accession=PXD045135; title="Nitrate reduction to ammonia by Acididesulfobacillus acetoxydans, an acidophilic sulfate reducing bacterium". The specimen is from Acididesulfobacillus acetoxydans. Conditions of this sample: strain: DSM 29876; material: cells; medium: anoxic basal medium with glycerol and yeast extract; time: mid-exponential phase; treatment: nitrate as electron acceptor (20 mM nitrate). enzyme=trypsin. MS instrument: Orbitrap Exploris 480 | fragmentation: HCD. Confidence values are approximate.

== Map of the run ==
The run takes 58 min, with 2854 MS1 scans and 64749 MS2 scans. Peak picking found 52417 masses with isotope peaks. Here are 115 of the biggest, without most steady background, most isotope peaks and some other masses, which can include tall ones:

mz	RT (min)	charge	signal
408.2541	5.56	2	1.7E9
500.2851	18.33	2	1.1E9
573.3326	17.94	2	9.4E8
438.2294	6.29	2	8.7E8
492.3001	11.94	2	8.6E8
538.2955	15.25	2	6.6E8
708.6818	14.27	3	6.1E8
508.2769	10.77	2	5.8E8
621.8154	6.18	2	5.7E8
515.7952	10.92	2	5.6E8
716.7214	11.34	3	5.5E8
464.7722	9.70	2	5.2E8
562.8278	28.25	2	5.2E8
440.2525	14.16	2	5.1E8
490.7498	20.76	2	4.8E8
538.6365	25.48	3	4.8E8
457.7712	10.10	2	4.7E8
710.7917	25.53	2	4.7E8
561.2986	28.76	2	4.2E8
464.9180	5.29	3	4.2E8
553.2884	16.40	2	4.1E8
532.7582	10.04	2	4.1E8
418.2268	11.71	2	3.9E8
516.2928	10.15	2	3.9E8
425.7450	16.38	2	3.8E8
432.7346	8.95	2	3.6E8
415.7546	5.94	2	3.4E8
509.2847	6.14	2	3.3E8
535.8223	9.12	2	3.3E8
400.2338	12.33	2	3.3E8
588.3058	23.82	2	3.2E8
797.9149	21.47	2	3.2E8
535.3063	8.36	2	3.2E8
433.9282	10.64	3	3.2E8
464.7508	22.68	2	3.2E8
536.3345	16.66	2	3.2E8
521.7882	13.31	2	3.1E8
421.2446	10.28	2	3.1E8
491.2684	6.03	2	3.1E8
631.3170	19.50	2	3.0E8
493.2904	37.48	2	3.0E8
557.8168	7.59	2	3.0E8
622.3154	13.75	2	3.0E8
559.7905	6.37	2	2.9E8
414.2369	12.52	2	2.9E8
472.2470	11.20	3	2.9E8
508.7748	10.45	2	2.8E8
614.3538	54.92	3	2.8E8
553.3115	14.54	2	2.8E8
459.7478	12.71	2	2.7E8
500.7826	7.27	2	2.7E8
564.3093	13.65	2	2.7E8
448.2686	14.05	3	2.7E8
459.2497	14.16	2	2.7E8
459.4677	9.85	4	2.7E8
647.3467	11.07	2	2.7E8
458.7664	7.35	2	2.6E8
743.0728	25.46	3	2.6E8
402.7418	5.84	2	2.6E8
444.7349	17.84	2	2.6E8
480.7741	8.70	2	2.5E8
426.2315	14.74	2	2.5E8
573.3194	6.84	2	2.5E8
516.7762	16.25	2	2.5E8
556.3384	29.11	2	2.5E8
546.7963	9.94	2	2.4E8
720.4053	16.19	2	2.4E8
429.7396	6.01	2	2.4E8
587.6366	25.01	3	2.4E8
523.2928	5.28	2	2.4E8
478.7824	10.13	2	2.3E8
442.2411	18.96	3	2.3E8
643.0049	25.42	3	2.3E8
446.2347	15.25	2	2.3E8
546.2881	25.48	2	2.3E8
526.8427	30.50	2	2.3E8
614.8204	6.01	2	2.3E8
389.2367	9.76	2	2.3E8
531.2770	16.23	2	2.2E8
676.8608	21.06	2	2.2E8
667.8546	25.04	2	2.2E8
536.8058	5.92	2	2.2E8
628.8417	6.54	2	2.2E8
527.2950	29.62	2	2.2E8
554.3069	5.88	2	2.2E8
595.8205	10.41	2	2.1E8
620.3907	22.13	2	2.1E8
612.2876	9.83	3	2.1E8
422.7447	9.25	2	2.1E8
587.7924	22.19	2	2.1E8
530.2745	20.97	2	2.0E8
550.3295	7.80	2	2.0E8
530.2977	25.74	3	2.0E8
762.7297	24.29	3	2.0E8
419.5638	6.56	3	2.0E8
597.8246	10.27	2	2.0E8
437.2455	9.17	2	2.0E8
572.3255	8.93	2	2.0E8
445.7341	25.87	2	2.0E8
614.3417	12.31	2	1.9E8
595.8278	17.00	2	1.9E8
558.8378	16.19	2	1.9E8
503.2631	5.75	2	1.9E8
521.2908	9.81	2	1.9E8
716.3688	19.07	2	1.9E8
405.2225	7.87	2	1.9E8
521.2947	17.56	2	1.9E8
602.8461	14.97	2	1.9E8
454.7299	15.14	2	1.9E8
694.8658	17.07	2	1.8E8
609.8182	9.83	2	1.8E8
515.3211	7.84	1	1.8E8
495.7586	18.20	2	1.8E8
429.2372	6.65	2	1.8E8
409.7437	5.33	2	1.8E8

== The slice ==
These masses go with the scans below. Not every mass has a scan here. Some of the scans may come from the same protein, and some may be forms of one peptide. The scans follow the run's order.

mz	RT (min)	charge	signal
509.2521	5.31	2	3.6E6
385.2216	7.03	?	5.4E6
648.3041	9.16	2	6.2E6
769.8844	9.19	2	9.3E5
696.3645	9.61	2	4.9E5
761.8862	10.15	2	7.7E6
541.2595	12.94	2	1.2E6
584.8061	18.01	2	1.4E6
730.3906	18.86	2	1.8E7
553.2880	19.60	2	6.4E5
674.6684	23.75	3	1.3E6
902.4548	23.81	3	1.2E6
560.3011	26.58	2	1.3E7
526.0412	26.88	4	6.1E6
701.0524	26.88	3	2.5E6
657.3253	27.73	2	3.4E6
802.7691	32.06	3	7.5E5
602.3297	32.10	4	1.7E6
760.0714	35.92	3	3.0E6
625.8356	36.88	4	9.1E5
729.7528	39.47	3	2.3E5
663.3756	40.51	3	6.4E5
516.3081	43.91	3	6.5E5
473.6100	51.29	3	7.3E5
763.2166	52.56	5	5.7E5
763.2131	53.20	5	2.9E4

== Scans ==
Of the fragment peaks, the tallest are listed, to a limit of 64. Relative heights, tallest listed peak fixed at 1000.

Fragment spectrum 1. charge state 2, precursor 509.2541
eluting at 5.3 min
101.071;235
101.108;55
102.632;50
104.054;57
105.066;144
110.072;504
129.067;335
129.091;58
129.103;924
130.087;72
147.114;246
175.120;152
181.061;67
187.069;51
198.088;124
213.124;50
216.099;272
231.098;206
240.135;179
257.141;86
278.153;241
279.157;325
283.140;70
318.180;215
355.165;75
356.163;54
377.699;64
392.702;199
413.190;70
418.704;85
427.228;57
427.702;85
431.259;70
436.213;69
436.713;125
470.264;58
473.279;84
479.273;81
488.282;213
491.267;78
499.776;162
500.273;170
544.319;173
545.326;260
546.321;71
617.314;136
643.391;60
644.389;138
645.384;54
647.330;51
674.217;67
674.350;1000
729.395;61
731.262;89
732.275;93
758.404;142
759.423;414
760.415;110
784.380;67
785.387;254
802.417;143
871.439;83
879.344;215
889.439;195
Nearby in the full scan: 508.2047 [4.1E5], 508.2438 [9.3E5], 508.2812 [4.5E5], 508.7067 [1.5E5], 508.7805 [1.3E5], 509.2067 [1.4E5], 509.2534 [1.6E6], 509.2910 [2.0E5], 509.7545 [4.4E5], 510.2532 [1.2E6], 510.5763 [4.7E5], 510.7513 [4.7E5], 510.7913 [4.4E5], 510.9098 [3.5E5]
Sequence: GASQGEGLGNK (near certain)
From: Ribosome-binding ATPase YchF (ychF, A0A8S0WVQ8)
Fragment assignments:
101.071;235 a2
101.108;55 imm K
102.632;50 ?
104.054;57 ?
105.066;144 ?
110.072;504 ?
129.067;335 b2
129.091;58 ?
129.103;924 y1-H2O
130.087;72 y1-NH3
147.114;246 y1
175.120;152 ?
181.061;67 ?
187.069;51 ?
198.088;124 b3-H2O
213.124;50 ?
216.099;272 b3
231.098;206 ?
240.135;179 ?
257.141;86 ?
278.153;241 ?
279.157;325 ?
283.140;70 ?
318.180;215 y3
355.165;75 ?
356.163;54 ?
377.699;64 ?
392.702;199 y8-H2O^2
413.190;70 ?
418.704;85 ?
427.228;57 ?
427.702;85 ?
431.259;70 y4
436.213;69 y9-H2O^2
436.713;125 y9-NH3^2
470.264;58 ?
473.279;84 ?
479.273;81 ?
488.282;213 y5
491.267;78 ?
499.776;162 ?
500.273;170 ?
544.319;173 ?
545.326;260 ?
546.321;71 ?
617.314;136 ?
643.391;60 ?
644.389;138 ?
645.384;54 ?
647.330;51 ?
674.217;67 ?
674.350;1000 y7
729.395;61 ?
731.262;89 ?
732.275;93 ?
758.404;142 ?
759.423;414 ?
760.415;110 ?
784.380;67 ?
785.387;254 y8-NH3
802.417;143 y8
871.439;83 y9-H2O
879.344;215 ?
889.439;195 y9

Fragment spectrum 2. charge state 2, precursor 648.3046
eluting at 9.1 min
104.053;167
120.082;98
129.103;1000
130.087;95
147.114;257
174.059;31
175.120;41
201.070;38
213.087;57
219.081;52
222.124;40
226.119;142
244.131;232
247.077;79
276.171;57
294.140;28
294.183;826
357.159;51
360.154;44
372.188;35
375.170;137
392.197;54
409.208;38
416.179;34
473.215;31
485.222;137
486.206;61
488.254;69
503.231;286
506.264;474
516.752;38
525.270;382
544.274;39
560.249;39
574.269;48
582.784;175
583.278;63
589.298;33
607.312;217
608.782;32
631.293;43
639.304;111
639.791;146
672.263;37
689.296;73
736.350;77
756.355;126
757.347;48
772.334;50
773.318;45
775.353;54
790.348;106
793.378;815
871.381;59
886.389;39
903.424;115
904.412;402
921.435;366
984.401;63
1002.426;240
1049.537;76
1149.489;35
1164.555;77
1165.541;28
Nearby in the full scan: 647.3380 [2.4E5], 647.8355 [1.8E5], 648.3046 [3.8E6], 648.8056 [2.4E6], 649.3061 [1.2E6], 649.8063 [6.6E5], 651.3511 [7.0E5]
Sequence: MDKQGETPDFK (near certain)
From: Iron-sulfur cluster carrier protein (DEACI_2121, A0A8S0WNR6)
Fragment assignments:
104.053;167 imm M
120.082;98 imm F
129.103;1000 y1-H2O
130.087;95 y1-NH3
147.114;257 y1
174.059;31 ?
175.120;41 ?
201.070;38 ?
213.087;57 int PD
219.081;52 a2
222.124;40 ?
226.119;142 ?
244.131;232 int DK
247.077;79 b2
276.171;57 y2-H2O
294.140;28 ?
294.183;826 y2
357.159;51 b3-H2O
360.154;44 ?
372.188;35 int DKQ
375.170;137 b3
392.197;54 ?
409.208;38 y3
416.179;34 int QGET
473.215;31 ?
485.222;137 b4-H2O
486.206;61 b4-NH3
488.254;69 y4-H2O
503.231;286 b4
506.264;474 y4
516.752;38 y9-NH3^2
525.270;382 y9^2
544.274;39 ?
560.249;39 b5
574.269;48 y10-NH3^2
582.784;175 y10^2
583.278;63 ?
589.298;33 y5-H2O
607.312;217 y5
608.782;32 ?
631.293;43 ?
639.304;111 precursor-H2O^2
639.791;146 precursor-NH3^2
672.263;37 b6-NH3
689.296;73 b6
736.350;77 y6
756.355;126 ?
757.347;48 ?
772.334;50 b7-H2O
773.318;45 b7-NH3
775.353;54 ?
790.348;106 b7
793.378;815 y7
871.381;59 ?
886.389;39 ?
903.424;115 y8-H2O
904.412;402 y8-NH3
921.435;366 y8
984.401;63 ?
1002.426;240 b9
1049.537;76 y9
1149.489;35 b10
1164.555;77 y10
1165.541;28 ?

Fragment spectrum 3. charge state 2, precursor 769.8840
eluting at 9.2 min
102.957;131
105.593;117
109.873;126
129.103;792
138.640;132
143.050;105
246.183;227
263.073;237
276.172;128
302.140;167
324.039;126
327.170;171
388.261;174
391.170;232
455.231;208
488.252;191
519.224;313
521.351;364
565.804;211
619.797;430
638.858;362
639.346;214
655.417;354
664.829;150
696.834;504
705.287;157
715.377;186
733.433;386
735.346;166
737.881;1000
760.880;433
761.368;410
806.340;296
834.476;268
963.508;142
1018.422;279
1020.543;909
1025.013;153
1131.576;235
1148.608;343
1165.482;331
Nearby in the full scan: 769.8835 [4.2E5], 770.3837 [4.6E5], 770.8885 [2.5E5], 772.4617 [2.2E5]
Sequence: M[+15.9949]DKQGETPDFKVK (near certain)
From: Iron-sulfur cluster carrier protein (DEACI_2121, A0A8S0WNR6)
Fragment assignments:
102.957;131 ?
105.593;117 ?
109.873;126 ?
129.103;792 y1-H2O
138.640;132 ?
143.050;105 ?
246.183;227 y2
263.073;237 b2
276.172;128 int FK
302.140;167 ?
324.039;126 ?
327.170;171 b3-CH4SO
388.261;174 ?
391.170;232 b3
455.231;208 b4-CH4SO
488.252;191 int PDFK
519.224;313 b4
521.351;364 y4
565.804;211 y10-H2O^2
619.797;430 ?
638.858;362 y11^2
639.346;214 ?
655.417;354 ?
664.829;150 ?
696.834;504 b12^2
705.287;157 b6
715.377;186 ?
733.433;386 y6
735.346;166 ?
737.881;1000 precursor-CH4SO^2
760.880;433 precursor-H2O^2
761.368;410 precursor-NH3^2
806.340;296 b7
834.476;268 y7
963.508;142 y8
1018.422;279 b9
1020.543;909 y9
1025.013;153 ?
1131.576;235 y10-NH3
1148.608;343 y10
1165.482;331 b10

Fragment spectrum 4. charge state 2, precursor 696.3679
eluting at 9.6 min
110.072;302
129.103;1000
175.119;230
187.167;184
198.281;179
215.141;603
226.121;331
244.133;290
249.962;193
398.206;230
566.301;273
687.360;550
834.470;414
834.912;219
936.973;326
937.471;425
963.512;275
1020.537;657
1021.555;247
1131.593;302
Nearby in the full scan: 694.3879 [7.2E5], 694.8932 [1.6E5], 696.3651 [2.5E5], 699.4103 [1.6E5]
Against scan 3, the neutral mass is about 147.03 Da lighter. Shared peaks include scan 3's y7, y8 and y9. Shifted by that mass: scan 3's b3 to 244.133 (b2 here).
Sequence: DKQGETPDFKVK (very likely)
From: Iron-sulfur cluster carrier protein (DEACI_2121, A0A8S0WNR6)
Fragment assignments:
110.072;302 ?
129.103;1000 y1-H2O
175.119;230 ?
187.167;184 ?
198.281;179 ?
215.141;603 ?
226.121;331 b2-H2O
244.133;290 b2
249.962;193 ?
398.206;230 ?
566.301;273 ?
687.360;550 precursor-H2O^2
834.470;414 y7
834.912;219 ?
936.973;326 ?
937.471;425 ?
963.512;275 y8
1020.537;657 y9
1021.555;247 ?
1131.593;302 ?

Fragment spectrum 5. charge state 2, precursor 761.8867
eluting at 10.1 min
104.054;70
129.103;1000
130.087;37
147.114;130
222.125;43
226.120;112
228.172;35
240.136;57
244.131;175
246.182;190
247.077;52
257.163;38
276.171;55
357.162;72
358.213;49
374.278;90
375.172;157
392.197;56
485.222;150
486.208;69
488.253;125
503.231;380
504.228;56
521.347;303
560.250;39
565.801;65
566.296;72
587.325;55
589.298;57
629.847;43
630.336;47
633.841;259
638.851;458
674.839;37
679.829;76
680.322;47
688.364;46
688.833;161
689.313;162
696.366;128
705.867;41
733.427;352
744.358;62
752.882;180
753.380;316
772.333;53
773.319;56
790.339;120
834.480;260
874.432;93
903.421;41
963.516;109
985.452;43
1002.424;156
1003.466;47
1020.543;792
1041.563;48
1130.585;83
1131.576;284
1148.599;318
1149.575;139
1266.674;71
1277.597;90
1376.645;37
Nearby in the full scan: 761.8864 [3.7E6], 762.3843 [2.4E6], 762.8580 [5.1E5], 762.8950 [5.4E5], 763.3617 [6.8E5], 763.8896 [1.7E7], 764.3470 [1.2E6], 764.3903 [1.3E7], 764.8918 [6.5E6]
Relative to scan 3, the neutral mass is about 15.99 Da lighter. The peaks in common include that scan's y2, y4, y6, y7, y8, y9, y10 and y11^2. Shifted by that mass: that scan's b2 to 247.077, b3 to 375.172, b4 to 503.231, b7 to 790.339, b9 to 1002.424.
Sequence: MDKQGETPDFKVK (near certain)
From: Iron-sulfur cluster carrier protein (DEACI_2121, A0A8S0WNR6)
Fragment assignments:
104.054;70 imm M
129.103;1000 y1-H2O
130.087;37 y1-NH3
147.114;130 y1
222.125;43 ?
226.120;112 ?
228.172;35 y2-H2O
240.136;57 ?
244.131;175 int DK
246.182;190 y2
247.077;52 b2
257.163;38 int KQ
276.171;55 int FK
357.162;72 b3-H2O
358.213;49 y6-H2O^2
374.278;90 y3
375.172;157 b3
392.197;56 ?
485.222;150 b4-H2O
486.208;69 b4-NH3
488.253;125 int PDFK
503.231;380 b4
504.228;56 ?
521.347;303 y4
560.250;39 b5
565.801;65 y10-H2O^2
566.296;72 y10-NH3^2
587.325;55 int PDFKV
589.298;57 ?
629.847;43 y11-H2O^2
630.336;47 y11-NH3^2
633.841;259 ?
638.851;458 y11^2
674.839;37 ?
679.829;76 b12-H2O^2
680.322;47 b12-NH3^2
688.364;46 ?
688.833;161 b12^2
689.313;162 ?
696.366;128 y12^2
705.867;41 ?
733.427;352 y6
744.358;62 ?
752.882;180 precursor-H2O^2
753.380;316 precursor-NH3^2
772.333;53 b7-H2O
773.319;56 b7-NH3
790.339;120 b7
834.480;260 y7
874.432;93 ?
903.421;41 ?
963.516;109 y8
985.452;43 ?
1002.424;156 b9
1003.466;47 ?
1020.543;792 y9
1041.563;48 ?
1130.585;83 y10-H2O
1131.576;284 y10-NH3
1148.599;318 y10
1149.575;139 ?
1266.674;71 ?
1277.597;90 b11
1376.645;37 ?

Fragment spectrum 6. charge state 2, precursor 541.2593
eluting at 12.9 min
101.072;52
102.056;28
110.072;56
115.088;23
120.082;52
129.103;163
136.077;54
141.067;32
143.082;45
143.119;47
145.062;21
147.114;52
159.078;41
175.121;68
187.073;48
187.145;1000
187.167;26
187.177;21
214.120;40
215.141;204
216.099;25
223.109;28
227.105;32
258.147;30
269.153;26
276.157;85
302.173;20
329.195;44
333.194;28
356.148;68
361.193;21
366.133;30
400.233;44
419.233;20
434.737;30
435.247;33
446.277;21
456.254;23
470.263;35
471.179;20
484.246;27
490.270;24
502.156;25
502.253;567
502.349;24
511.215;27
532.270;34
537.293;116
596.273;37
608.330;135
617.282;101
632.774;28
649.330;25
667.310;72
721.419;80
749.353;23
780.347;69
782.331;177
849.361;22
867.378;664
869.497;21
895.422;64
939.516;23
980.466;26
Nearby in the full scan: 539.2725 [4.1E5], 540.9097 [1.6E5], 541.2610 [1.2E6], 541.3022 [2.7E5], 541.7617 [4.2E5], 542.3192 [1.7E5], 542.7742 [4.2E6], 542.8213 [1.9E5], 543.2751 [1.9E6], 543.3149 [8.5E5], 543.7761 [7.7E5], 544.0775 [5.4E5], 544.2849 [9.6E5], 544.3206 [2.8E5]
Sequence: TLSYDPEEK (near certain)
From: Ribosome-binding ATPase YchF (ychF, A0A8S0WVQ8)
Fragment assignments:
101.072;52 ?
102.056;28 imm E
110.072;56 ?
115.088;23 ?
120.082;52 ?
129.103;163 y1-H2O
136.077;54 imm Y
141.067;32 ?
143.082;45 ?
143.119;47 ?
145.062;21 ?
147.114;52 y1
159.078;41 ?
175.121;68 ?
187.073;48 ?
187.145;1000 a2
187.167;26 ?
187.177;21 ?
214.120;40 ?
215.141;204 b2
216.099;25 ?
223.109;28 ?
227.105;32 int PE
258.147;30 y2-H2O
269.153;26 ?
276.157;85 y2
302.173;20 b3
329.195;44 ?
333.194;28 ?
356.148;68 int PEE
361.193;21 ?
366.133;30 int SYD
400.233;44 ?
419.233;20 ?
434.737;30 ?
435.247;33 ?
446.277;21 ?
456.254;23 ?
470.263;35 ?
471.179;20 int DPEE
484.246;27 y4-H2O
490.270;24 ?
502.156;25 ?
502.253;567 y4
502.349;24 ?
511.215;27 ?
532.270;34 ?
537.293;116 ?
596.273;37 ?
608.330;135 ?
617.282;101 y5
632.774;28 ?
649.330;25 ?
667.310;72 ?
721.419;80 ?
749.353;23 ?
780.347;69 y6
782.331;177 ?
849.361;22 y7-H2O
867.378;664 y7
869.497;21 ?
895.422;64 ?
939.516;23 ?
980.466;26 y8
Probable co-eluting peptide: GEIDAEEYR, 2+, precursor 541.25. Ions: y1 175.121, b2 187.073, y4 596.273, y5 667.310, y6 782.331, y7 895.422

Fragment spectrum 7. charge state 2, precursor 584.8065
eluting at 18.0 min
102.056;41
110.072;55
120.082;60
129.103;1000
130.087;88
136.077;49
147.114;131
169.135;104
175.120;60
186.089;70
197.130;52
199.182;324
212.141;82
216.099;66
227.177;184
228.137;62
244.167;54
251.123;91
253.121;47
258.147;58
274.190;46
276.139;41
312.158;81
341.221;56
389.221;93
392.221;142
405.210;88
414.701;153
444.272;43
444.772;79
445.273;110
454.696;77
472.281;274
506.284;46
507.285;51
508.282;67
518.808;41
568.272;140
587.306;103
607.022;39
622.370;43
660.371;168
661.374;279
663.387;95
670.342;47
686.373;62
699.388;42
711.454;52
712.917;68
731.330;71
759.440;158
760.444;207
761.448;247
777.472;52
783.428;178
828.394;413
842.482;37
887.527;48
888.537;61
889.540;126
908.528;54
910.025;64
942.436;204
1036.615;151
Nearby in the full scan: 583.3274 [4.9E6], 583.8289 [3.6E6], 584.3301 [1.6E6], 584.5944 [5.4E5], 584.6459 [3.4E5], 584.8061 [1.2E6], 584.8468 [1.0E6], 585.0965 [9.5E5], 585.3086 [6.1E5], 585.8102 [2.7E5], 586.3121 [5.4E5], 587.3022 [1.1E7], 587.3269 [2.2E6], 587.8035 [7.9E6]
Sequence: LLNPYYNSGK (near certain)
From: Elongator protein 3/MiaB/NifB (DEACI_0319, A0A8S0WDY6)
Fragment assignments:
102.056;41 ?
110.072;55 ?
120.082;60 ?
129.103;1000 y1-H2O
130.087;88 y1-NH3
136.077;49 imm Y
147.114;131 y1
169.135;104 ?
175.120;60 ?
186.089;70 ?
197.130;52 ?
199.182;324 a2
212.141;82 ?
216.099;66 ?
227.177;184 b2
228.137;62 ?
244.167;54 ?
251.123;91 ?
253.121;47 ?
258.147;58 ?
274.190;46 ?
276.139;41 ?
312.158;81 ?
341.221;56 b3
389.221;93 ?
392.221;142 ?
405.210;88 y4
414.701;153 y7^2
444.272;43 ?
444.772;79 ?
445.273;110 ?
454.696;77 ?
472.281;274 ?
506.284;46 ?
507.285;51 ?
508.282;67 ?
518.808;41 ?
568.272;140 y5
587.306;103 ?
607.022;39 ?
622.370;43 ?
660.371;168 ?
661.374;279 ?
663.387;95 ?
670.342;47 ?
686.373;62 ?
699.388;42 ?
711.454;52 ?
712.917;68 ?
731.330;71 y6
759.440;158 ?
760.444;207 ?
761.448;247 ?
777.472;52 ?
783.428;178 ?
828.394;413 y7
842.482;37 ?
887.527;48 ?
888.537;61 ?
889.540;126 ?
908.528;54 ?
910.025;64 ?
942.436;204 y8
1036.615;151 ?
Probable co-eluting peptide: M[+15.9949]KIKPLDDRVLVKPVDPVEK, 4+, precursor 584.60. Ions: b2 276.139, b3 389.221, y4 472.281, y5 587.306, y6 686.373, y7 783.428, b7 842.482

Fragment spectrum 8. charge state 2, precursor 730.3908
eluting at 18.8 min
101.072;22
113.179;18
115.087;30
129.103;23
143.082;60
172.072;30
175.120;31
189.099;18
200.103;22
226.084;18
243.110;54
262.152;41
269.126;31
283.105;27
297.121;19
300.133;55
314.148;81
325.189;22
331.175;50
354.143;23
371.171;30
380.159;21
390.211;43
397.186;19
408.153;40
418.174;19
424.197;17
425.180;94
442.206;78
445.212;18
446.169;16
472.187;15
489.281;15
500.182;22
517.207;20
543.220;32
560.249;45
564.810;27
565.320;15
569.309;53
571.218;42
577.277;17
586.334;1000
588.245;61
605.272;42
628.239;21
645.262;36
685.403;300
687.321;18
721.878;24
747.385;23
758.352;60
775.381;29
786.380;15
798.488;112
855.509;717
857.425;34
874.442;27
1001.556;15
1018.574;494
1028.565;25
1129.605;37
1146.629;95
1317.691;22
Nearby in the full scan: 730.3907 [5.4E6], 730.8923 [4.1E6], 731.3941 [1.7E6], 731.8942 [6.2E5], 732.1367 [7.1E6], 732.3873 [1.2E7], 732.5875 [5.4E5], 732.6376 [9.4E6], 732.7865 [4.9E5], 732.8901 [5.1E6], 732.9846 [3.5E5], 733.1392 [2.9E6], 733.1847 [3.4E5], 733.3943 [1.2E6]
Sequence: AAGNQYGLVPVQSR (near certain)
From: Iron-sulfur cluster carrier protein (DEACI_2121, A0A8S0WNR6)
Fragment assignments:
101.072;22 imm Q
113.179;18 ?
115.087;30 a2
129.103;23 ?
143.082;60 b2
172.072;30 int GN
175.120;31 y1
189.099;18 ?
200.103;22 b3
226.084;18 ?
243.110;54 int NQ
262.152;41 y2
269.126;31 ?
283.105;27 ?
297.121;19 b4-NH3
300.133;55 int GNQ
314.148;81 b4
325.189;22 int PVQ
331.175;50 ?
354.143;23 ?
371.171;30 int AGNQ
380.159;21 ?
390.211;43 y3
397.186;19 ?
408.153;40 ?
418.174;19 ?
424.197;17 b5-H2O
425.180;94 b5-NH3
442.206;78 b5
445.212;18 ?
446.169;16 ?
472.187;15 ?
489.281;15 y4
500.182;22 ?
517.207;20 ?
543.220;32 ?
560.249;45 ?
564.810;27 y10-H2O^2
565.320;15 ?
569.309;53 y5-NH3
571.218;42 ?
577.277;17 a6
586.334;1000 y5
588.245;61 b6-NH3
605.272;42 b6
628.239;21 ?
645.262;36 b7-NH3
685.403;300 y6
687.321;18 ?
721.878;24 precursor-NH3^2
747.385;23 a8
758.352;60 b8-NH3
775.381;29 b8
786.380;15 ?
798.488;112 y7
855.509;717 y8
857.425;34 b9-NH3
874.442;27 b9
1001.556;15 ?
1018.574;494 y9
1028.565;25 ?
1129.605;37 y10-NH3
1146.629;95 y10
1317.691;22 y12

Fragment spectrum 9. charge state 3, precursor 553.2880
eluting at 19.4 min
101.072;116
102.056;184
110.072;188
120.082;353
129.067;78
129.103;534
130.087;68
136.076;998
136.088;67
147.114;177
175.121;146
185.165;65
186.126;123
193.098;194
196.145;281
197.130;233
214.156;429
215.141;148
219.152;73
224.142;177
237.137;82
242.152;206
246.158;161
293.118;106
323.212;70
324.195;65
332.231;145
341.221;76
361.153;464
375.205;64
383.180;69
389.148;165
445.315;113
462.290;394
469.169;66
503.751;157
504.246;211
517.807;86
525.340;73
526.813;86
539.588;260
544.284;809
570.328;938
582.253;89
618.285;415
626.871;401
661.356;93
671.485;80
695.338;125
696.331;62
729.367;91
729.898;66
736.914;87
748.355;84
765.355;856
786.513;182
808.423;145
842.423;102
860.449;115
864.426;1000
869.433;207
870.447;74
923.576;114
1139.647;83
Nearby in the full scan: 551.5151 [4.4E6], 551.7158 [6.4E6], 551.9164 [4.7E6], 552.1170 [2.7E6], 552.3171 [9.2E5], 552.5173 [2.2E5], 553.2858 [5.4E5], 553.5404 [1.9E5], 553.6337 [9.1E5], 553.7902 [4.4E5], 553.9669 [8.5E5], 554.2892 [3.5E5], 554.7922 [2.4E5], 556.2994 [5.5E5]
Sequence: not identified

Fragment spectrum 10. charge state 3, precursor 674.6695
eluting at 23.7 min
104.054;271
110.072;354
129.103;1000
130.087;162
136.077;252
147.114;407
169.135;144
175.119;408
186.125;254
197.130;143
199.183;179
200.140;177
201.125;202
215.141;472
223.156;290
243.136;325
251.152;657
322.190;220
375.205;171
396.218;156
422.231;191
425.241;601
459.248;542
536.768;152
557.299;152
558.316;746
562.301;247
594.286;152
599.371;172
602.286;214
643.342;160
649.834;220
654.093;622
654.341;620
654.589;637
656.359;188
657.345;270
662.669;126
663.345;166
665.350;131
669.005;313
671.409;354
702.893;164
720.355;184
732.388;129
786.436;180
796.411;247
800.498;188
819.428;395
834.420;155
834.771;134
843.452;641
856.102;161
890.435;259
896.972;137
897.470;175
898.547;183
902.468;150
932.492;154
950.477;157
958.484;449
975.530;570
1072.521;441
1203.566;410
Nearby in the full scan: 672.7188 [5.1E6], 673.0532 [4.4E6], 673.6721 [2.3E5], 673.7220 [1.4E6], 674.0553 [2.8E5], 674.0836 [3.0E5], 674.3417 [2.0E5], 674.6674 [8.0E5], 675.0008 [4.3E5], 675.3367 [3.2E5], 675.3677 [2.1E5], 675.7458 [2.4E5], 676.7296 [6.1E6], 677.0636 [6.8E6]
Sequence: LEGKEYVMNDGDIVHFR (near certain)
From: Ribosome-binding ATPase YchF (ychF, A0A8S0WVQ8)
Fragment assignments:
104.054;271 imm M
110.072;354 imm H
129.103;1000 ?
130.087;162 ?
136.077;252 imm Y
147.114;407 ?
169.135;144 ?
175.119;408 y1
186.125;254 int GK
197.130;143 ?
199.183;179 ?
200.140;177 ?
201.125;202 ?
215.141;472 a2
223.156;290 ?
243.136;325 b2
251.152;657 ?
322.190;220 y2
375.205;171 ?
396.218;156 ?
422.231;191 y7^2
425.241;601 ?
459.248;542 y3
536.768;152 y9^2
557.299;152 b5
558.316;746 y4
562.301;247 ?
594.286;152 ?
599.371;172 ?
602.286;214 y10^2
643.342;160 ?
649.834;220 ?
654.093;622 ?
654.341;620 ?
654.589;637 ?
656.359;188 ?
657.345;270 ?
662.669;126 ?
663.345;166 ?
665.350;131 ?
669.005;313 precursor-NH3^3
671.409;354 y5
702.893;164 ?
720.355;184 b6
732.388;129 ?
786.436;180 y6
796.411;247 ?
800.498;188 ?
819.428;395 b7
834.420;155 ?
834.771;134 ?
843.452;641 y7
856.102;161 ?
890.435;259 y15^2
896.972;137 ?
897.470;175 ?
898.547;183 ?
902.468;150 ?
932.492;154 ?
950.477;157 b8
958.484;449 y8
975.530;570 ?
1072.521;441 y9
1203.566;410 y10

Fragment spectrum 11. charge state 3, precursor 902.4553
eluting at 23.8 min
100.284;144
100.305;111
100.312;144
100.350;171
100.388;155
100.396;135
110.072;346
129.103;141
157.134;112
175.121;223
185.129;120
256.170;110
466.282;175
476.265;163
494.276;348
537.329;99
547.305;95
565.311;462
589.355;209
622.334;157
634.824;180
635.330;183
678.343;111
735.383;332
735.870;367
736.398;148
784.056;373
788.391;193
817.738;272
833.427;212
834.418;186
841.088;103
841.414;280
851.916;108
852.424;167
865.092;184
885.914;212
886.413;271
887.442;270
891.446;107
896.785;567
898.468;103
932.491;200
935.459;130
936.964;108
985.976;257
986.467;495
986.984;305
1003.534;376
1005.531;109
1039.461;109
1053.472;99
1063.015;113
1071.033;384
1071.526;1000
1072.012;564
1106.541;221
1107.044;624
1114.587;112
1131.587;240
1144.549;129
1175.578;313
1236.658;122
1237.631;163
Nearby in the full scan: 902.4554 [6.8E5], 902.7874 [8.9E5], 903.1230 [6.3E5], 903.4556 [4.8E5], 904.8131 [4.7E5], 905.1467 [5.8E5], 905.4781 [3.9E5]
Sequence: IAATHAGITVGEDGGSHQAVEDVAIMR (near certain)
From: Transketolase C-terminal/Pyruvate-ferredoxin oxidoreductase domain II (DEACI_0330, A0A8S0VVK4)
Fragment assignments:
100.284;144 ?
100.305;111 ?
100.312;144 ?
100.350;171 ?
100.388;155 ?
100.396;135 ?
110.072;346 imm H
129.103;141 ?
157.134;112 a2
175.121;223 y1
185.129;120 b2
256.170;110 b3
466.282;175 a5
476.265;163 b5-H2O
494.276;348 b5
537.329;99 ?
547.305;95 b6-H2O
565.311;462 b6
589.355;209 y5
622.334;157 b7
634.824;180 y11^2
635.330;183 y11^2+i
678.343;111 y12^2
735.383;332 ?
735.870;367 ?
736.398;148 ?
784.056;373 ?
788.391;193 ?
817.738;272 ?
833.427;212 y7
834.418;186 ?
841.088;103 ?
841.414;280 ?
851.916;108 b18^2
852.424;167 b18^2+i
865.092;184 ?
885.914;212 y17^2
886.413;271 y17^2+i
887.442;270 b19^2
891.446;107 ?
896.785;567 precursor-NH3^3
898.468;103 ?
932.491;200 y8
935.459;130 y18^2
936.964;108 b20^2
985.976;257 y19^2
986.467;495 ?
986.984;305 ?
1003.534;376 y9
1005.531;109 ?
1039.461;109 ?
1053.472;99 ?
1063.015;113 ?
1071.033;384 y21^2
1071.526;1000 ?
1072.012;564 ?
1106.541;221 y22^2
1107.044;624 ?
1114.587;112 ?
1131.587;240 y10
1144.549;129 ?
1175.578;313 ?
1236.658;122 ?
1237.631;163 ?

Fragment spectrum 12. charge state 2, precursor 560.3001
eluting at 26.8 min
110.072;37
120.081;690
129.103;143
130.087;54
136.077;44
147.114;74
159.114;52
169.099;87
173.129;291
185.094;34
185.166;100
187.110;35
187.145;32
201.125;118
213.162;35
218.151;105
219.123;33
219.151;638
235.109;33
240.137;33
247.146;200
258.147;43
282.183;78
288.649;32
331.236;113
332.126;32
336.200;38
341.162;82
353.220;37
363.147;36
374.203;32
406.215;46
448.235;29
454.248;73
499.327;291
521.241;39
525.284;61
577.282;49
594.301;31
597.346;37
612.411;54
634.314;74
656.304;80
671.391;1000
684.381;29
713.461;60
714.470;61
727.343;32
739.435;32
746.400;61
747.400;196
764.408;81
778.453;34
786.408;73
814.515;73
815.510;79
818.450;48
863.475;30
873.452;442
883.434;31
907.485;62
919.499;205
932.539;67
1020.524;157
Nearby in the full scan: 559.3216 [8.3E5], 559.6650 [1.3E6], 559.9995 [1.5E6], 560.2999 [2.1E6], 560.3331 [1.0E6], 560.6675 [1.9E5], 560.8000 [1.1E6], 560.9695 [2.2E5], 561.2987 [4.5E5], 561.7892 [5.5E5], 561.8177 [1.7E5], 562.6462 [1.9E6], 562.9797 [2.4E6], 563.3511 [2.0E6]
Sequence: VFSDPGWLAK (near certain)
From: Elongator protein 3/MiaB/NifB (DEACI_0319, A0A8S0WDY6)
Fragment assignments:
110.072;37 ?
120.081;690 imm F
129.103;143 y1-H2O
130.087;54 y1-NH3
136.077;44 ?
147.114;74 y1
159.114;52 ?
169.099;87 ?
173.129;291 ?
185.094;34 ?
185.166;100 ?
187.110;35 ?
187.145;32 ?
201.125;118 y2-NH3
213.162;35 ?
218.151;105 y2
219.123;33 ?
219.151;638 a2
235.109;33 int FS
240.137;33 ?
247.146;200 b2
258.147;43 ?
282.183;78 ?
288.649;32 ?
331.236;113 y3
332.126;32 ?
336.200;38 y6^2
341.162;82 int PGW
353.220;37 ?
363.147;36 ?
374.203;32 ?
406.215;46 ?
448.235;29 ?
454.248;73 int PGWL
499.327;291 ?
521.241;39 ?
525.284;61 int PGWLA
577.282;49 ?
594.301;31 ?
597.346;37 ?
612.411;54 ?
634.314;74 ?
656.304;80 ?
671.391;1000 y6
684.381;29 ?
713.461;60 ?
714.470;61 ?
727.343;32 ?
739.435;32 ?
746.400;61 ?
747.400;196 ?
764.408;81 ?
778.453;34 ?
786.408;73 ?
814.515;73 ?
815.510;79 ?
818.450;48 ?
863.475;30 ?
873.452;442 y8
883.434;31 ?
907.485;62 ?
919.499;205 ?
932.539;67 ?
1020.524;157 y9
Probable co-eluting peptide: QGGHLTIGVTTLPALAK, 3+, precursor 559.67. Ions: y5 499.327, b6 594.301, y6 612.411, y7 713.461, b8 764.408, b9 863.475

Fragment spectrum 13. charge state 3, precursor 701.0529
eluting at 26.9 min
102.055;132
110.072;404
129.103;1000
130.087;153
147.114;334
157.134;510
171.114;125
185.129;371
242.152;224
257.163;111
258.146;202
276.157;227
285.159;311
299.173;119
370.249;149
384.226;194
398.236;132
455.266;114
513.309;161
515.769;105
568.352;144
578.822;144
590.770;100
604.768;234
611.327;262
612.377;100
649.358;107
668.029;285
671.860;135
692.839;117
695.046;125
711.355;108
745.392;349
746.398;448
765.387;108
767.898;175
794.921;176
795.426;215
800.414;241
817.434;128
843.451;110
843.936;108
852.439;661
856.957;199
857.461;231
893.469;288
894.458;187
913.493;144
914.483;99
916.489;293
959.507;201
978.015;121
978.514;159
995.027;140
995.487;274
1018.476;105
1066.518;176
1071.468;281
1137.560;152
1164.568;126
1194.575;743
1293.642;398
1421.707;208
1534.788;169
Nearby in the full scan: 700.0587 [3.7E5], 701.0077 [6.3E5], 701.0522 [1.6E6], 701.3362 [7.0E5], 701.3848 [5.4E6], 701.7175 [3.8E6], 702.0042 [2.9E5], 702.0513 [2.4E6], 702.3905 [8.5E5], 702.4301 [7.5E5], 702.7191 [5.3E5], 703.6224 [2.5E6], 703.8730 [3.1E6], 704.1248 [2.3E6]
Sequence: VGLKDVFGESGRPQELLEK (near certain)
From: Transketolase C-terminal/Pyruvate-ferredoxin oxidoreductase domain II (DEACI_0330, A0A8S0VVK4)
Fragment assignments:
102.055;132 imm E
110.072;404 ?
129.103;1000 a2
130.087;153 y1-NH3
147.114;334 y1
157.134;510 ?
171.114;125 ?
185.129;371 ?
242.152;224 ?
257.163;111 ?
258.146;202 y2-H2O
276.157;227 y2
285.159;311 ?
299.173;119 ?
370.249;149 ?
384.226;194 ?
398.236;132 ?
455.266;114 ?
513.309;161 b5
515.769;105 ?
568.352;144 ?
578.822;144 y10^2
590.770;100 ?
604.768;234 ?
611.327;262 y16^3
612.377;100 b6
649.358;107 ?
668.029;285 y18^3
671.860;135 b13^2
692.839;117 ?
695.046;125 precursor-H2O^3
711.355;108 ?
745.392;349 y13^2
746.398;448 ?
765.387;108 ?
767.898;175 ?
794.921;176 y14^2
795.426;215 y14^2+i
800.414;241 b15^2
817.434;128 ?
843.451;110 ?
843.936;108 y15-NH3^2
852.439;661 y15^2
856.957;199 b16^2
857.461;231 b16^2+i
893.469;288 ?
894.458;187 ?
913.493;144 b17^2
914.483;99 ?
916.489;293 y16^2
959.507;201 ?
978.015;121 b18^2
978.514;159 b18^2+i
995.027;140 ?
995.487;274 ?
1018.476;105 ?
1066.518;176 ?
1071.468;281 ?
1137.560;152 ?
1164.568;126 ?
1194.575;743 ?
1293.642;398 ?
1421.707;208 ?
1534.788;169 ?
Probable co-eluting peptide: LAGGVAVIQVGAATETEMKEK, 3+, precursor 701.38. Ions: b2 185.129, b3 242.152, b4 299.173, b7 568.352, y6 765.387, y9 1066.518, y11 1194.575, y12 1293.642, y13 1421.707, y14 1534.788

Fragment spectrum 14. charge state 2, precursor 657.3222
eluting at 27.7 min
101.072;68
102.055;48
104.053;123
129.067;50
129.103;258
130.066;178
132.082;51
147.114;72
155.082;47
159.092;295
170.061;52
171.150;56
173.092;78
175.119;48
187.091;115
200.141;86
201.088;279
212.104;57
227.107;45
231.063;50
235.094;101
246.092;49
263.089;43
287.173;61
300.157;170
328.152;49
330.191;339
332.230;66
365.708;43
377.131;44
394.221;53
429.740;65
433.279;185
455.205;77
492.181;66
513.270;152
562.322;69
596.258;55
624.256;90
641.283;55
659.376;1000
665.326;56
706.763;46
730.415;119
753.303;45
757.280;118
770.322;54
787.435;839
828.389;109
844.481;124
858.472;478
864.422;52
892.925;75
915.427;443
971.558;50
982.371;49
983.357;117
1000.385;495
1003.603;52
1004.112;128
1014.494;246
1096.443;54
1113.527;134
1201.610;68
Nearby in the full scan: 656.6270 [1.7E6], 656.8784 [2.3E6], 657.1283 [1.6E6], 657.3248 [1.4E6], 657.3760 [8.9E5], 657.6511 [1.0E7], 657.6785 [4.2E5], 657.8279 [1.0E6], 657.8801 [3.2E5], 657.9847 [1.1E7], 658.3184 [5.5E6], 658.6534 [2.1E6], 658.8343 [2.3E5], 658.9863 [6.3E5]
Sequence: AEVVSYEDFVR (very likely)
From: Ribosome-binding ATPase YchF (ychF, A0A8S0WVQ8)
Fragment assignments:
101.072;68 ?
102.055;48 imm E
104.053;123 ?
129.067;50 ?
129.103;258 ?
130.066;178 ?
132.082;51 ?
147.114;72 ?
155.082;47 ?
159.092;295 ?
170.061;52 ?
171.150;56 ?
173.092;78 a2
175.119;48 y1
187.091;115 ?
200.141;86 ?
201.088;279 b2
212.104;57 ?
227.107;45 ?
231.063;50 ?
235.094;101 ?
246.092;49 ?
263.089;43 ?
287.173;61 ?
300.157;170 b3
328.152;49 ?
330.191;339 ?
332.230;66 ?
365.708;43 ?
377.131;44 ?
394.221;53 ?
429.740;65 ?
433.279;185 ?
455.205;77 ?
492.181;66 ?
513.270;152 ?
562.322;69 ?
596.258;55 ?
624.256;90 ?
641.283;55 ?
659.376;1000 ?
665.326;56 y5
706.763;46 ?
730.415;119 ?
753.303;45 ?
757.280;118 ?
770.322;54 ?
787.435;839 ?
828.389;109 y6
844.481;124 ?
858.472;478 ?
864.422;52 ?
892.925;75 ?
915.427;443 y7
971.558;50 ?
982.371;49 ?
983.357;117 ?
1000.385;495 ?
1003.603;52 ?
1004.112;128 ?
1014.494;246 y8
1096.443;54 ?
1113.527;134 ?
1201.610;68 ?
Probable co-eluting peptide: WGPNWEDDLAGAPETGKK, 3+, precursor 657.65. Ions: y1 147.114, y3 332.230, y4 433.279, b4 455.205, y5 562.322, b5 641.283, y6 659.376, y7 730.415, y8 787.435, y9 858.472, y10 971.558, b8 1000.385, y12 1201.610

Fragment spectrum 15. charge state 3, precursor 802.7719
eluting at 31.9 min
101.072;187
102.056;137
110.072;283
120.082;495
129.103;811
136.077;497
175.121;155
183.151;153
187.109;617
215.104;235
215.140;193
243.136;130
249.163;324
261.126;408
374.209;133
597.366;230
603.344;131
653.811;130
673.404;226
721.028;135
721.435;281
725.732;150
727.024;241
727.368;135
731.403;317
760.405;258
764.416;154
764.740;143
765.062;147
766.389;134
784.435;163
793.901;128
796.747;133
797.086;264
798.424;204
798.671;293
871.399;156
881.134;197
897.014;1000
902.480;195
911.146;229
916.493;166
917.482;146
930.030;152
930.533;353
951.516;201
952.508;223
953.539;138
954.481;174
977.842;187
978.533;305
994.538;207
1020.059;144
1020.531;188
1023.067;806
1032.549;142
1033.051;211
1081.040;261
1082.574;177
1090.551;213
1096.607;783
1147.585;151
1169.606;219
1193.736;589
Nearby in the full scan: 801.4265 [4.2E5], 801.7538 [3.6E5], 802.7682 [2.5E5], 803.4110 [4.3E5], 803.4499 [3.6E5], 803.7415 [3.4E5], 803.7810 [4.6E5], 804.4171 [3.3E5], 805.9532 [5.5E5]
Sequence: DVFGESGRPQELLEKFGLTRK (very likely)
From: Transketolase C-terminal/Pyruvate-ferredoxin oxidoreductase domain II (DEACI_0330, A0A8S0VVK4)
Fragment assignments:
101.072;187 imm Q
102.056;137 imm E
110.072;283 ?
120.082;495 imm F
129.103;811 y1-H2O
136.077;497 ?
175.121;155 ?
183.151;153 ?
187.109;617 a2
215.104;235 b2
215.140;193 ?
243.136;130 ?
249.163;324 ?
261.126;408 ?
374.209;133 ?
597.366;230 ?
603.344;131 ?
653.811;130 ?
673.404;226 ?
721.028;135 ?
721.435;281 y6
725.732;150 ?
727.024;241 ?
727.368;135 ?
731.403;317 y19^3
760.405;258 ?
764.416;154 ?
764.740;143 ?
765.062;147 ?
766.389;134 ?
784.435;163 ?
793.901;128 ?
796.747;133 precursor-H2O^3
797.086;264 precursor-NH3^3
798.424;204 ?
798.671;293 ?
871.399;156 ?
881.134;197 ?
897.014;1000 ?
902.480;195 ?
911.146;229 ?
916.493;166 ?
917.482;146 ?
930.030;152 y16^2
930.533;353 ?
951.516;201 ?
952.508;223 ?
953.539;138 ?
954.481;174 ?
977.842;187 ?
978.533;305 ?
994.538;207 y17^2
1020.059;144 ?
1020.531;188 ?
1023.067;806 y18^2
1032.549;142 ?
1033.051;211 ?
1081.040;261 ?
1082.574;177 ?
1090.551;213 ?
1096.607;783 y19^2
1147.585;151 ?
1169.606;219 ?
1193.736;589 ?

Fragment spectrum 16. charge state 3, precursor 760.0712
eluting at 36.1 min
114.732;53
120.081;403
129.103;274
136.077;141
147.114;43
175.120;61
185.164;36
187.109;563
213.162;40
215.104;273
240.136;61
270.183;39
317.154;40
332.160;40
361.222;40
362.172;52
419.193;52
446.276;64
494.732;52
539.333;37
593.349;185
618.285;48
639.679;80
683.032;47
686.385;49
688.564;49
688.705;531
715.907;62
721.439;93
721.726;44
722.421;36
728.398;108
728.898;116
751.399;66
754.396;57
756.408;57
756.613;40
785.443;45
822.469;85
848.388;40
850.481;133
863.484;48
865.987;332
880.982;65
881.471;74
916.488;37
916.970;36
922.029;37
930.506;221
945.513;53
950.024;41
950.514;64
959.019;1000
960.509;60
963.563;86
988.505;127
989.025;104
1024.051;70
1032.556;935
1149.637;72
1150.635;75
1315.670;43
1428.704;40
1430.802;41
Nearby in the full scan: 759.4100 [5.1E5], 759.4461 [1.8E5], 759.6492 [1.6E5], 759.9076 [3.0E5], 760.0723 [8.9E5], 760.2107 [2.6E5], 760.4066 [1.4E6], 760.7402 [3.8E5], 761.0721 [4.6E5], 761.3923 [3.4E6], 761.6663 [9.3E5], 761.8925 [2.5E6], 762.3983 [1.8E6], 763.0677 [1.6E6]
Against scan 15, the neutral mass is about 128.10 Da lighter. Recurring here: that scan's b2. Moved by the same mass, divided by the ion's charge: that scan's y16^2 to 865.987 (y15^2 here), y17^2 to 930.506 (y16^2 here), y18^2 to 959.019 (y17^2 here), y19^2 to 1032.556 (y18^2 here), y19^3 to 688.705 (y18^3 here).
Sequence: DVFGESGRPQELLEKFGLTR (near certain)
From: Transketolase C-terminal/Pyruvate-ferredoxin oxidoreductase domain II (DEACI_0330, A0A8S0VVK4)
Fragment assignments:
114.732;53 ?
120.081;403 imm F
129.103;274 ?
136.077;141 ?
147.114;43 ?
175.120;61 y1
185.164;36 ?
187.109;563 a2
213.162;40 ?
215.104;273 b2
240.136;61 ?
270.183;39 ?
317.154;40 ?
332.160;40 ?
361.222;40 y6^2
362.172;52 b3
419.193;52 b4
446.276;64 y4
494.732;52 ?
539.333;37 ?
593.349;185 y5
618.285;48 ?
639.679;80 y17^3
683.032;47 ?
686.385;49 ?
688.564;49 ?
688.705;531 y18^3
715.907;62 y12^2
721.439;93 y6
721.726;44 y19^3
722.421;36 ?
728.398;108 ?
728.898;116 ?
751.399;66 ?
754.396;57 precursor-NH3^3
756.408;57 ?
756.613;40 ?
785.443;45 y13-NH3^2
822.469;85 y14^2
848.388;40 b8
850.481;133 y7
863.484;48 ?
865.987;332 y15^2
880.982;65 ?
881.471;74 ?
916.488;37 ?
916.970;36 b16^2
922.029;37 ?
930.506;221 y16^2
945.513;53 ?
950.024;41 y17-H2O^2
950.514;64 y17-NH3^2
959.019;1000 y17^2
960.509;60 ?
963.563;86 y8
988.505;127 ?
989.025;104 ?
1024.051;70 y18-NH3^2
1032.556;935 y18^2
1149.637;72 ?
1150.635;75 ?
1315.670;43 ?
1428.704;40 b13
1430.802;41 y12

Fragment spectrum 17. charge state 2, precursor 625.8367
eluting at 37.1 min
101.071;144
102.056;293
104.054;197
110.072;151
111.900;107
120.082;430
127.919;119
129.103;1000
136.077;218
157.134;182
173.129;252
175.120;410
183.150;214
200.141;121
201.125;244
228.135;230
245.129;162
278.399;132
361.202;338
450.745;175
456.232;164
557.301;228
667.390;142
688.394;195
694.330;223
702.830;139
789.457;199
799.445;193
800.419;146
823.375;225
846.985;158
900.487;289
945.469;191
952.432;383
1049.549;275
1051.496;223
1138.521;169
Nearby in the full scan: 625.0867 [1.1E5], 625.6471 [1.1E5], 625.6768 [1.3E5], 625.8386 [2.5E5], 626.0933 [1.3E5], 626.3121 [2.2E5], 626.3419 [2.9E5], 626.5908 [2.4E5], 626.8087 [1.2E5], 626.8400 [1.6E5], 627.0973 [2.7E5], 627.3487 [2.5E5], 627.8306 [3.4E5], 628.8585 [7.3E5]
Sequence: no confident match

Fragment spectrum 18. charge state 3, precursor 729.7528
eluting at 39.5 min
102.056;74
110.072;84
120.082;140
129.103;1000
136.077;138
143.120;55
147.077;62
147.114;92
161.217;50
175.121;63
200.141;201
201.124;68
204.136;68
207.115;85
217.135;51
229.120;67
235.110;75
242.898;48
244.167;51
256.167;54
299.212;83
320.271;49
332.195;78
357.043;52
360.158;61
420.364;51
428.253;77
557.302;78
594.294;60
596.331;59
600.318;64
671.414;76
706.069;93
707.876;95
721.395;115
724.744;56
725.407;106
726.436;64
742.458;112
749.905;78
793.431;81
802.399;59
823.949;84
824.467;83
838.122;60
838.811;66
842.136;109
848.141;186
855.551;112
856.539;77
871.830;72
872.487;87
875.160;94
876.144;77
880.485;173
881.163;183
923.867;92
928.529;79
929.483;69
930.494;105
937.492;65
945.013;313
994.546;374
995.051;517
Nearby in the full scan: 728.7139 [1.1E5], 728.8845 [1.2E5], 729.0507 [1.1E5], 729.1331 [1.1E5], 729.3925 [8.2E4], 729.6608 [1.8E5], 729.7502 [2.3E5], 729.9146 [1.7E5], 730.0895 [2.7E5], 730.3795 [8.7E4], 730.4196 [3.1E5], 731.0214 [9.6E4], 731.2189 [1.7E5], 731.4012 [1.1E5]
Sequence: AKVELNLLDRLKEAFDQGK (very likely)
From: Ribosome-binding ATPase YchF (ychF, A0A8S0WVQ8)
Fragment assignments:
102.056;74 imm E
110.072;84 ?
120.082;140 imm F
129.103;1000 y1-H2O
136.077;138 ?
143.120;55 ?
147.077;62 ?
147.114;92 y1
161.217;50 ?
175.121;63 ?
200.141;201 b2
201.124;68 ?
204.136;68 y2
207.115;85 ?
217.135;51 ?
229.120;67 ?
235.110;75 ?
242.898;48 ?
244.167;51 ?
256.167;54 ?
299.212;83 b3
320.271;49 ?
332.195;78 y3
357.043;52 ?
360.158;61 ?
420.364;51 ?
428.253;77 b4
557.302;78 ?
594.294;60 y5
596.331;59 y10^2
600.318;64 ?
671.414;76 ?
706.069;93 y18^3
707.876;95 ?
721.395;115 ?
724.744;56 ?
725.407;106 ?
726.436;64 ?
742.458;112 ?
749.905;78 ?
793.431;81 ?
802.399;59 ?
823.949;84 y14^2
824.467;83 ?
838.122;60 ?
838.811;66 ?
842.136;109 ?
848.141;186 ?
855.551;112 ?
856.539;77 ?
871.830;72 ?
872.487;87 ?
875.160;94 ?
876.144;77 ?
880.485;173 y15^2
881.163;183 ?
923.867;92 ?
928.529;79 b16^2
929.483;69 ?
930.494;105 ?
937.492;65 ?
945.013;313 y16^2
994.546;374 y17^2
995.051;517 y17^2+i

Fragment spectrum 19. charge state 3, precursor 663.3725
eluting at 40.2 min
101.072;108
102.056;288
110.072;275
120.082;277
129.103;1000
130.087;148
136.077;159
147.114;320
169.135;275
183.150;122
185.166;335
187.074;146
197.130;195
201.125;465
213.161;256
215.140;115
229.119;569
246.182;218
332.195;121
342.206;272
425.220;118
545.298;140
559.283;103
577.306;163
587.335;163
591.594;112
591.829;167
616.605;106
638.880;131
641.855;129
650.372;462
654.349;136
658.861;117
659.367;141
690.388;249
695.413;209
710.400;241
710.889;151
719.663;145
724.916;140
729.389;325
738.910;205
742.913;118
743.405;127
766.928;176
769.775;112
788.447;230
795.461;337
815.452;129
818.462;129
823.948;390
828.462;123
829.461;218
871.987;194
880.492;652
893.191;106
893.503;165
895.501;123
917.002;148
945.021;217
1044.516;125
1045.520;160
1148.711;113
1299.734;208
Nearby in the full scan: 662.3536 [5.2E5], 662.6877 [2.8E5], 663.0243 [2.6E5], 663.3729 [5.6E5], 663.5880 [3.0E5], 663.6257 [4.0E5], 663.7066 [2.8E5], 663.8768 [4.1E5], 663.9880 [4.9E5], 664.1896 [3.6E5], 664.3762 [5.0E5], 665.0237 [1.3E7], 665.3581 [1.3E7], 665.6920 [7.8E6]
Compared with scan 18, this peptide measures about 199.14 Da lighter. Recurring here: that scan's y1, y3, y14^2, y15^2 and y16^2.
Sequence: VELNLLDRLKEAFDQGK (very likely)
From: Ribosome-binding ATPase YchF (ychF, A0A8S0WVQ8)
Fragment assignments:
101.072;108 imm Q
102.056;288 imm E
110.072;275 ?
120.082;277 imm F
129.103;1000 y1-H2O
130.087;148 y1-NH3
136.077;159 ?
147.114;320 y1
169.135;275 ?
183.150;122 ?
185.166;335 ?
187.074;146 ?
197.130;195 ?
201.125;465 a2
213.161;256 ?
215.140;115 ?
229.119;569 b2
246.182;218 ?
332.195;121 y3
342.206;272 b3
425.220;118 ?
545.298;140 ?
559.283;103 ?
577.306;163 ?
587.335;163 y10-H2O^2
591.594;112 ?
591.829;167 ?
616.605;106 ?
638.880;131 ?
641.855;129 ?
650.372;462 ?
654.349;136 ?
658.861;117 ?
659.367;141 ?
690.388;249 ?
695.413;209 ?
710.400;241 y12^2
710.889;151 ?
719.663;145 ?
724.916;140 ?
729.389;325 ?
738.910;205 ?
742.913;118 ?
743.405;127 ?
766.928;176 y13^2
769.775;112 ?
788.447;230 ?
795.461;337 ?
815.452;129 y14-NH3^2
818.462;129 ?
823.948;390 y14^2
828.462;123 ?
829.461;218 ?
871.987;194 y15-NH3^2
880.492;652 y15^2
893.191;106 ?
893.503;165 ?
895.501;123 ?
917.002;148 ?
945.021;217 y16^2
1044.516;125 ?
1045.520;160 ?
1148.711;113 ?
1299.734;208 ?

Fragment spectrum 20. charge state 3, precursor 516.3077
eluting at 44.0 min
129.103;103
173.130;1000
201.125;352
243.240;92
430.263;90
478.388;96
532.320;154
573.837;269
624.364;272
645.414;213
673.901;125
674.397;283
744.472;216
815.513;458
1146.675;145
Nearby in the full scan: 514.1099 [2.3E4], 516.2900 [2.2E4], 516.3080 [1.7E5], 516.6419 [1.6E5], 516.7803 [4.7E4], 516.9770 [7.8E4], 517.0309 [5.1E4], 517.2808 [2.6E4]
Sequence: SLVTSMLAVLTQRK (near certain)
From: Iron-sulfur cluster carrier protein (DEACI_2121, A0A8S0WNR6)
Fragment assignments:
129.103;103 y1-H2O
173.130;1000 a2
201.125;352 b2
243.240;92 ?
430.263;90 ?
478.388;96 ?
532.320;154 y4
573.837;269 y10^2
624.364;272 y11^2
645.414;213 y5
673.901;125 y12^2
674.397;283 ?
744.472;216 y6
815.513;458 y7
1146.675;145 y10

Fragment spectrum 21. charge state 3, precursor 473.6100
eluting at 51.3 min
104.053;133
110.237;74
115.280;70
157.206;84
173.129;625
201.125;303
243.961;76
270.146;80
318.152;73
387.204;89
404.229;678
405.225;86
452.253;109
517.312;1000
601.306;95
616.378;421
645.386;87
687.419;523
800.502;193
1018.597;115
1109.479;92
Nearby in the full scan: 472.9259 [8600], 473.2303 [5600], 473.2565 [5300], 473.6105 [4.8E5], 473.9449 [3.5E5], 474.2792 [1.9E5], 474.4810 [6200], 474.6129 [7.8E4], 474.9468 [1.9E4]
Compared with scan 20, the neutral mass is about 128.09 Da lighter. Shared peaks include that scan's b2. Shifted by that mass: scan 20's y4 to 404.229 (y3 here), y5 to 517.312 (y4 here), y6 to 616.378 (y5 here), y7 to 687.419 (y6 here).
Sequence: SLVTSMLAVLTQR (near certain)
From: Iron-sulfur cluster carrier protein (DEACI_2121, A0A8S0WNR6)
Fragment assignments:
104.053;133 imm M
110.237;74 ?
115.280;70 ?
157.206;84 ?
173.129;625 a2
201.125;303 b2
243.961;76 ?
270.146;80 ?
318.152;73 ?
387.204;89 y3-NH3
404.229;678 y3
405.225;86 ?
452.253;109 ?
517.312;1000 y4
601.306;95 b6-H2O
616.378;421 y5
645.386;87 ?
687.419;523 y6
800.502;193 y7
1018.597;115 ?
1109.479;92 ?

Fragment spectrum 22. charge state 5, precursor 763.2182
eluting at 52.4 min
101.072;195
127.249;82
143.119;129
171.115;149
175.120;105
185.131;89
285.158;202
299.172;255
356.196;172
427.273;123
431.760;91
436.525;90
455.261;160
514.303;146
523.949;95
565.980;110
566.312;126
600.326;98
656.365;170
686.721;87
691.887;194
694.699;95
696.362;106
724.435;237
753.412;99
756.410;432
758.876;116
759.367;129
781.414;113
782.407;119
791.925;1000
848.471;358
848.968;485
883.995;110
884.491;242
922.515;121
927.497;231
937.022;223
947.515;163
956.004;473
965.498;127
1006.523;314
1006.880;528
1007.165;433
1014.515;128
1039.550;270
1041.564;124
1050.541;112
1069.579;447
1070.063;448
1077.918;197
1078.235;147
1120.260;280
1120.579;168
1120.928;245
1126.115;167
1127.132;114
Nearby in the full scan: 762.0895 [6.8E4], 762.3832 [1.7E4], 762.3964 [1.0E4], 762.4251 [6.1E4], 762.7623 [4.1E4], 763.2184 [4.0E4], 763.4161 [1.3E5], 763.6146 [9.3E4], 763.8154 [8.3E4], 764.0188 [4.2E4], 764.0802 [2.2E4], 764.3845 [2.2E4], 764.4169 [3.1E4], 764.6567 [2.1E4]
Sequence: VAQGVGAIVSAEEHNVIGGLGSAIAEALAEHHPLPLER (very likely)
From: Transketolase C-terminal/Pyruvate-ferredoxin oxidoreductase domain II (DEACI_0330, A0A8S0VVK4)
Fragment assignments:
101.072;195 imm Q
127.249;82 ?
143.119;129 a2
171.115;149 b2
175.120;105 y1
185.131;89 int AI
285.158;202 int QGV
299.172;255 b3
356.196;172 b4
427.273;123 ?
431.760;91 ?
436.525;90 ?
455.261;160 b5
514.303;146 y4
523.949;95 ?
565.980;110 y15^3
566.312;126 y15^3+i
600.326;98 ?
656.365;170 y11^2
686.721;87 ?
691.887;194 y12^2
694.699;95 ?
696.362;106 ?
724.435;237 y6
753.412;99 ?
756.410;432 y13^2
758.876;116 ?
759.367;129 ?
781.414;113 b16^2
782.407;119 ?
791.925;1000 y14^2
848.471;358 y15^2
848.968;485 y15^2+i
883.995;110 y16^2
884.491;242 ?
922.515;121 ?
927.497;231 y17^2
937.022;223 ?
947.515;163 y18-NH3^2
956.004;473 y18^2
965.498;127 ?
1006.523;314 y29^3
1006.880;528 ?
1007.165;433 ?
1014.515;128 b22-H2O^2
1039.550;270 y30^3
1041.564;124 ?
1050.541;112 b23-NH3^2
1069.579;447 y21^2
1070.063;448 ?
1077.918;197 ?
1078.235;147 ?
1120.260;280 ?
1120.579;168 ?
1120.928;245 ?
1126.115;167 y22^2
1127.132;114 ?

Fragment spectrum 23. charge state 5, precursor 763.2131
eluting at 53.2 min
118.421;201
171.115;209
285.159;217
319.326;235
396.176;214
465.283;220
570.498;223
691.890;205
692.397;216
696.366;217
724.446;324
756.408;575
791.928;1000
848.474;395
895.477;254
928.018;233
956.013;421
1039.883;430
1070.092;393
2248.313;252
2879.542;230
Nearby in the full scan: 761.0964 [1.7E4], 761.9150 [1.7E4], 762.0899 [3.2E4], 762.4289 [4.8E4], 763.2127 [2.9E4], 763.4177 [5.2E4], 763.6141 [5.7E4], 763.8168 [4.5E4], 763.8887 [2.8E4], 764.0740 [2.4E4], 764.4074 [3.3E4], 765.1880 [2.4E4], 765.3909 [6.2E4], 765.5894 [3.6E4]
Same precursor as scan 22. The peaks in common include scan 22's b2, y6, y12^2, y13^2, y14^2, y15^2 and y18^2.
Sequence: VAQGVGAIVSAEEHNVIGGLGSAIAEALAEHHPLPLER (toss-up)
From: Transketolase C-terminal/Pyruvate-ferredoxin oxidoreductase domain II (DEACI_0330, A0A8S0VVK4), if the peptide is right
Fragment assignments:
118.421;201 ?
171.115;209 b2
285.159;217 int QGV
319.326;235 ?
396.176;214 ?
465.283;220 ?
570.498;223 ?
691.890;205 y12^2
692.397;216 y12^2+i
696.366;217 ?
724.446;324 y6
756.408;575 y13^2
791.928;1000 y14^2
848.474;395 y15^2
895.477;254 ?
928.018;233 ?
956.013;421 y18^2
1039.883;430 ?
1070.092;393 ?
2248.313;252 ?
2879.542;230 ?

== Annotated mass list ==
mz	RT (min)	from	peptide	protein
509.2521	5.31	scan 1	GASQGEGLGNK	ychF
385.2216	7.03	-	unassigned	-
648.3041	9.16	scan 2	MDKQGETPDFK	Iron-sulfur cluster carrier protein (A0A8S0WNR6)
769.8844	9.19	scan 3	M[+15.9949]DKQGETPDFKVK	Iron-sulfur cluster carrier protein (A0A8S0WNR6)
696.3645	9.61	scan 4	DKQGETPDFKVK	Iron-sulfur cluster carrier protein (A0A8S0WNR6)
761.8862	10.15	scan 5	MDKQGETPDFKVK	Iron-sulfur cluster carrier protein (A0A8S0WNR6)
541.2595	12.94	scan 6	TLSYDPEEK	ychF
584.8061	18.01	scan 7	LLNPYYNSGK	Elongator protein 3/MiaB/NifB (A0A8S0WDY6)
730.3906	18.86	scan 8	AAGNQYGLVPVQSR	Iron-sulfur cluster carrier protein (A0A8S0WNR6)
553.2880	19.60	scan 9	unassigned	-
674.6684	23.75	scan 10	LEGKEYVMNDGDIVHFR	ychF
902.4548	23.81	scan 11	IAATHAGITVGEDGGSHQAVEDVAIMR	Transketolase C-terminal/Pyruvate-ferredoxin oxidoreductase domain II (A0A8S0VVK4)
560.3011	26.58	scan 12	VFSDPGWLAK	Elongator protein 3/MiaB/NifB (A0A8S0WDY6)
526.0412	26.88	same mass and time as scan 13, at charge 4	VGLKDVFGESGRPQELLEK	Transketolase C-terminal/Pyruvate-ferredoxin oxidoreductase domain II (A0A8S0VVK4)
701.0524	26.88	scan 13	VGLKDVFGESGRPQELLEK	Transketolase C-terminal/Pyruvate-ferredoxin oxidoreductase domain II (A0A8S0VVK4)
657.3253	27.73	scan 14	AEVVSYEDFVR	ychF
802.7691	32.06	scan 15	DVFGESGRPQELLEKFGLTRK	Transketolase C-terminal/Pyruvate-ferredoxin oxidoreductase domain II (A0A8S0VVK4)
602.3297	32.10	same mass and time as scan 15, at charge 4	DVFGESGRPQELLEKFGLTRK	Transketolase C-terminal/Pyruvate-ferredoxin oxidoreductase domain II (A0A8S0VVK4)
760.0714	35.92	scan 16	DVFGESGRPQELLEKFGLTR	Transketolase C-terminal/Pyruvate-ferredoxin oxidoreductase domain II (A0A8S0VVK4)
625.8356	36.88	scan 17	unassigned	-
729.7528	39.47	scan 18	AKVELNLLDRLKEAFDQGK	ychF
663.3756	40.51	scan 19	VELNLLDRLKEAFDQGK	ychF
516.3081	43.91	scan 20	SLVTSMLAVLTQRK	Iron-sulfur cluster carrier protein (A0A8S0WNR6)
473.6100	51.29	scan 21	SLVTSMLAVLTQR	Iron-sulfur cluster carrier protein (A0A8S0WNR6)
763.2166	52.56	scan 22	VAQGVGAIVSAEEHNVIGGLGSAIAEALAEHHPLPLER	Transketolase C-terminal/Pyruvate-ferredoxin oxidoreductase domain II (A0A8S0VVK4)
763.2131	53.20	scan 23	VAQGVGAIVSAEEHNVIGGLGSAIAEALAEHHPLPLER (uncertain)	Transketolase C-terminal/Pyruvate-ferredoxin oxidoreductase domain II (A0A8S0VVK4), if the peptide is right

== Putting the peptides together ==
- Scans 1, 6, 10, 14, 18 and 19: 6 peptides of Ribosome-binding ATPase YchF (ychF, A0A8S0WVQ8). These scans cover residues 79-89, 158-176, 180-188, 322-332 and 347-363 of its 366 residues.
- Scans 2, 3, 4, 5, 8, 20 and 21: 6 peptides of Iron-sulfur cluster carrier protein (DEACI_2121, A0A8S0WNR6). These scans cover residues 1-13, 36-49 and 75-88 of its 268 residues.
- Scans 7 and 12: 2 peptides of Elongator protein 3/MiaB/NifB (DEACI_0319, A0A8S0WDY6). These scans cover residues 434-443 and 567-576 of its 645 residues.
- Scans 11, 13, 15, 16 and 22: 5 peptides of Transketolase C-terminal/Pyruvate-ferredoxin oxidoreductase domain II (DEACI_0330, A0A8S0VVK4). These scans cover residues 103-129 and 237-299 of its 313 residues. Scan 23 may belong here too.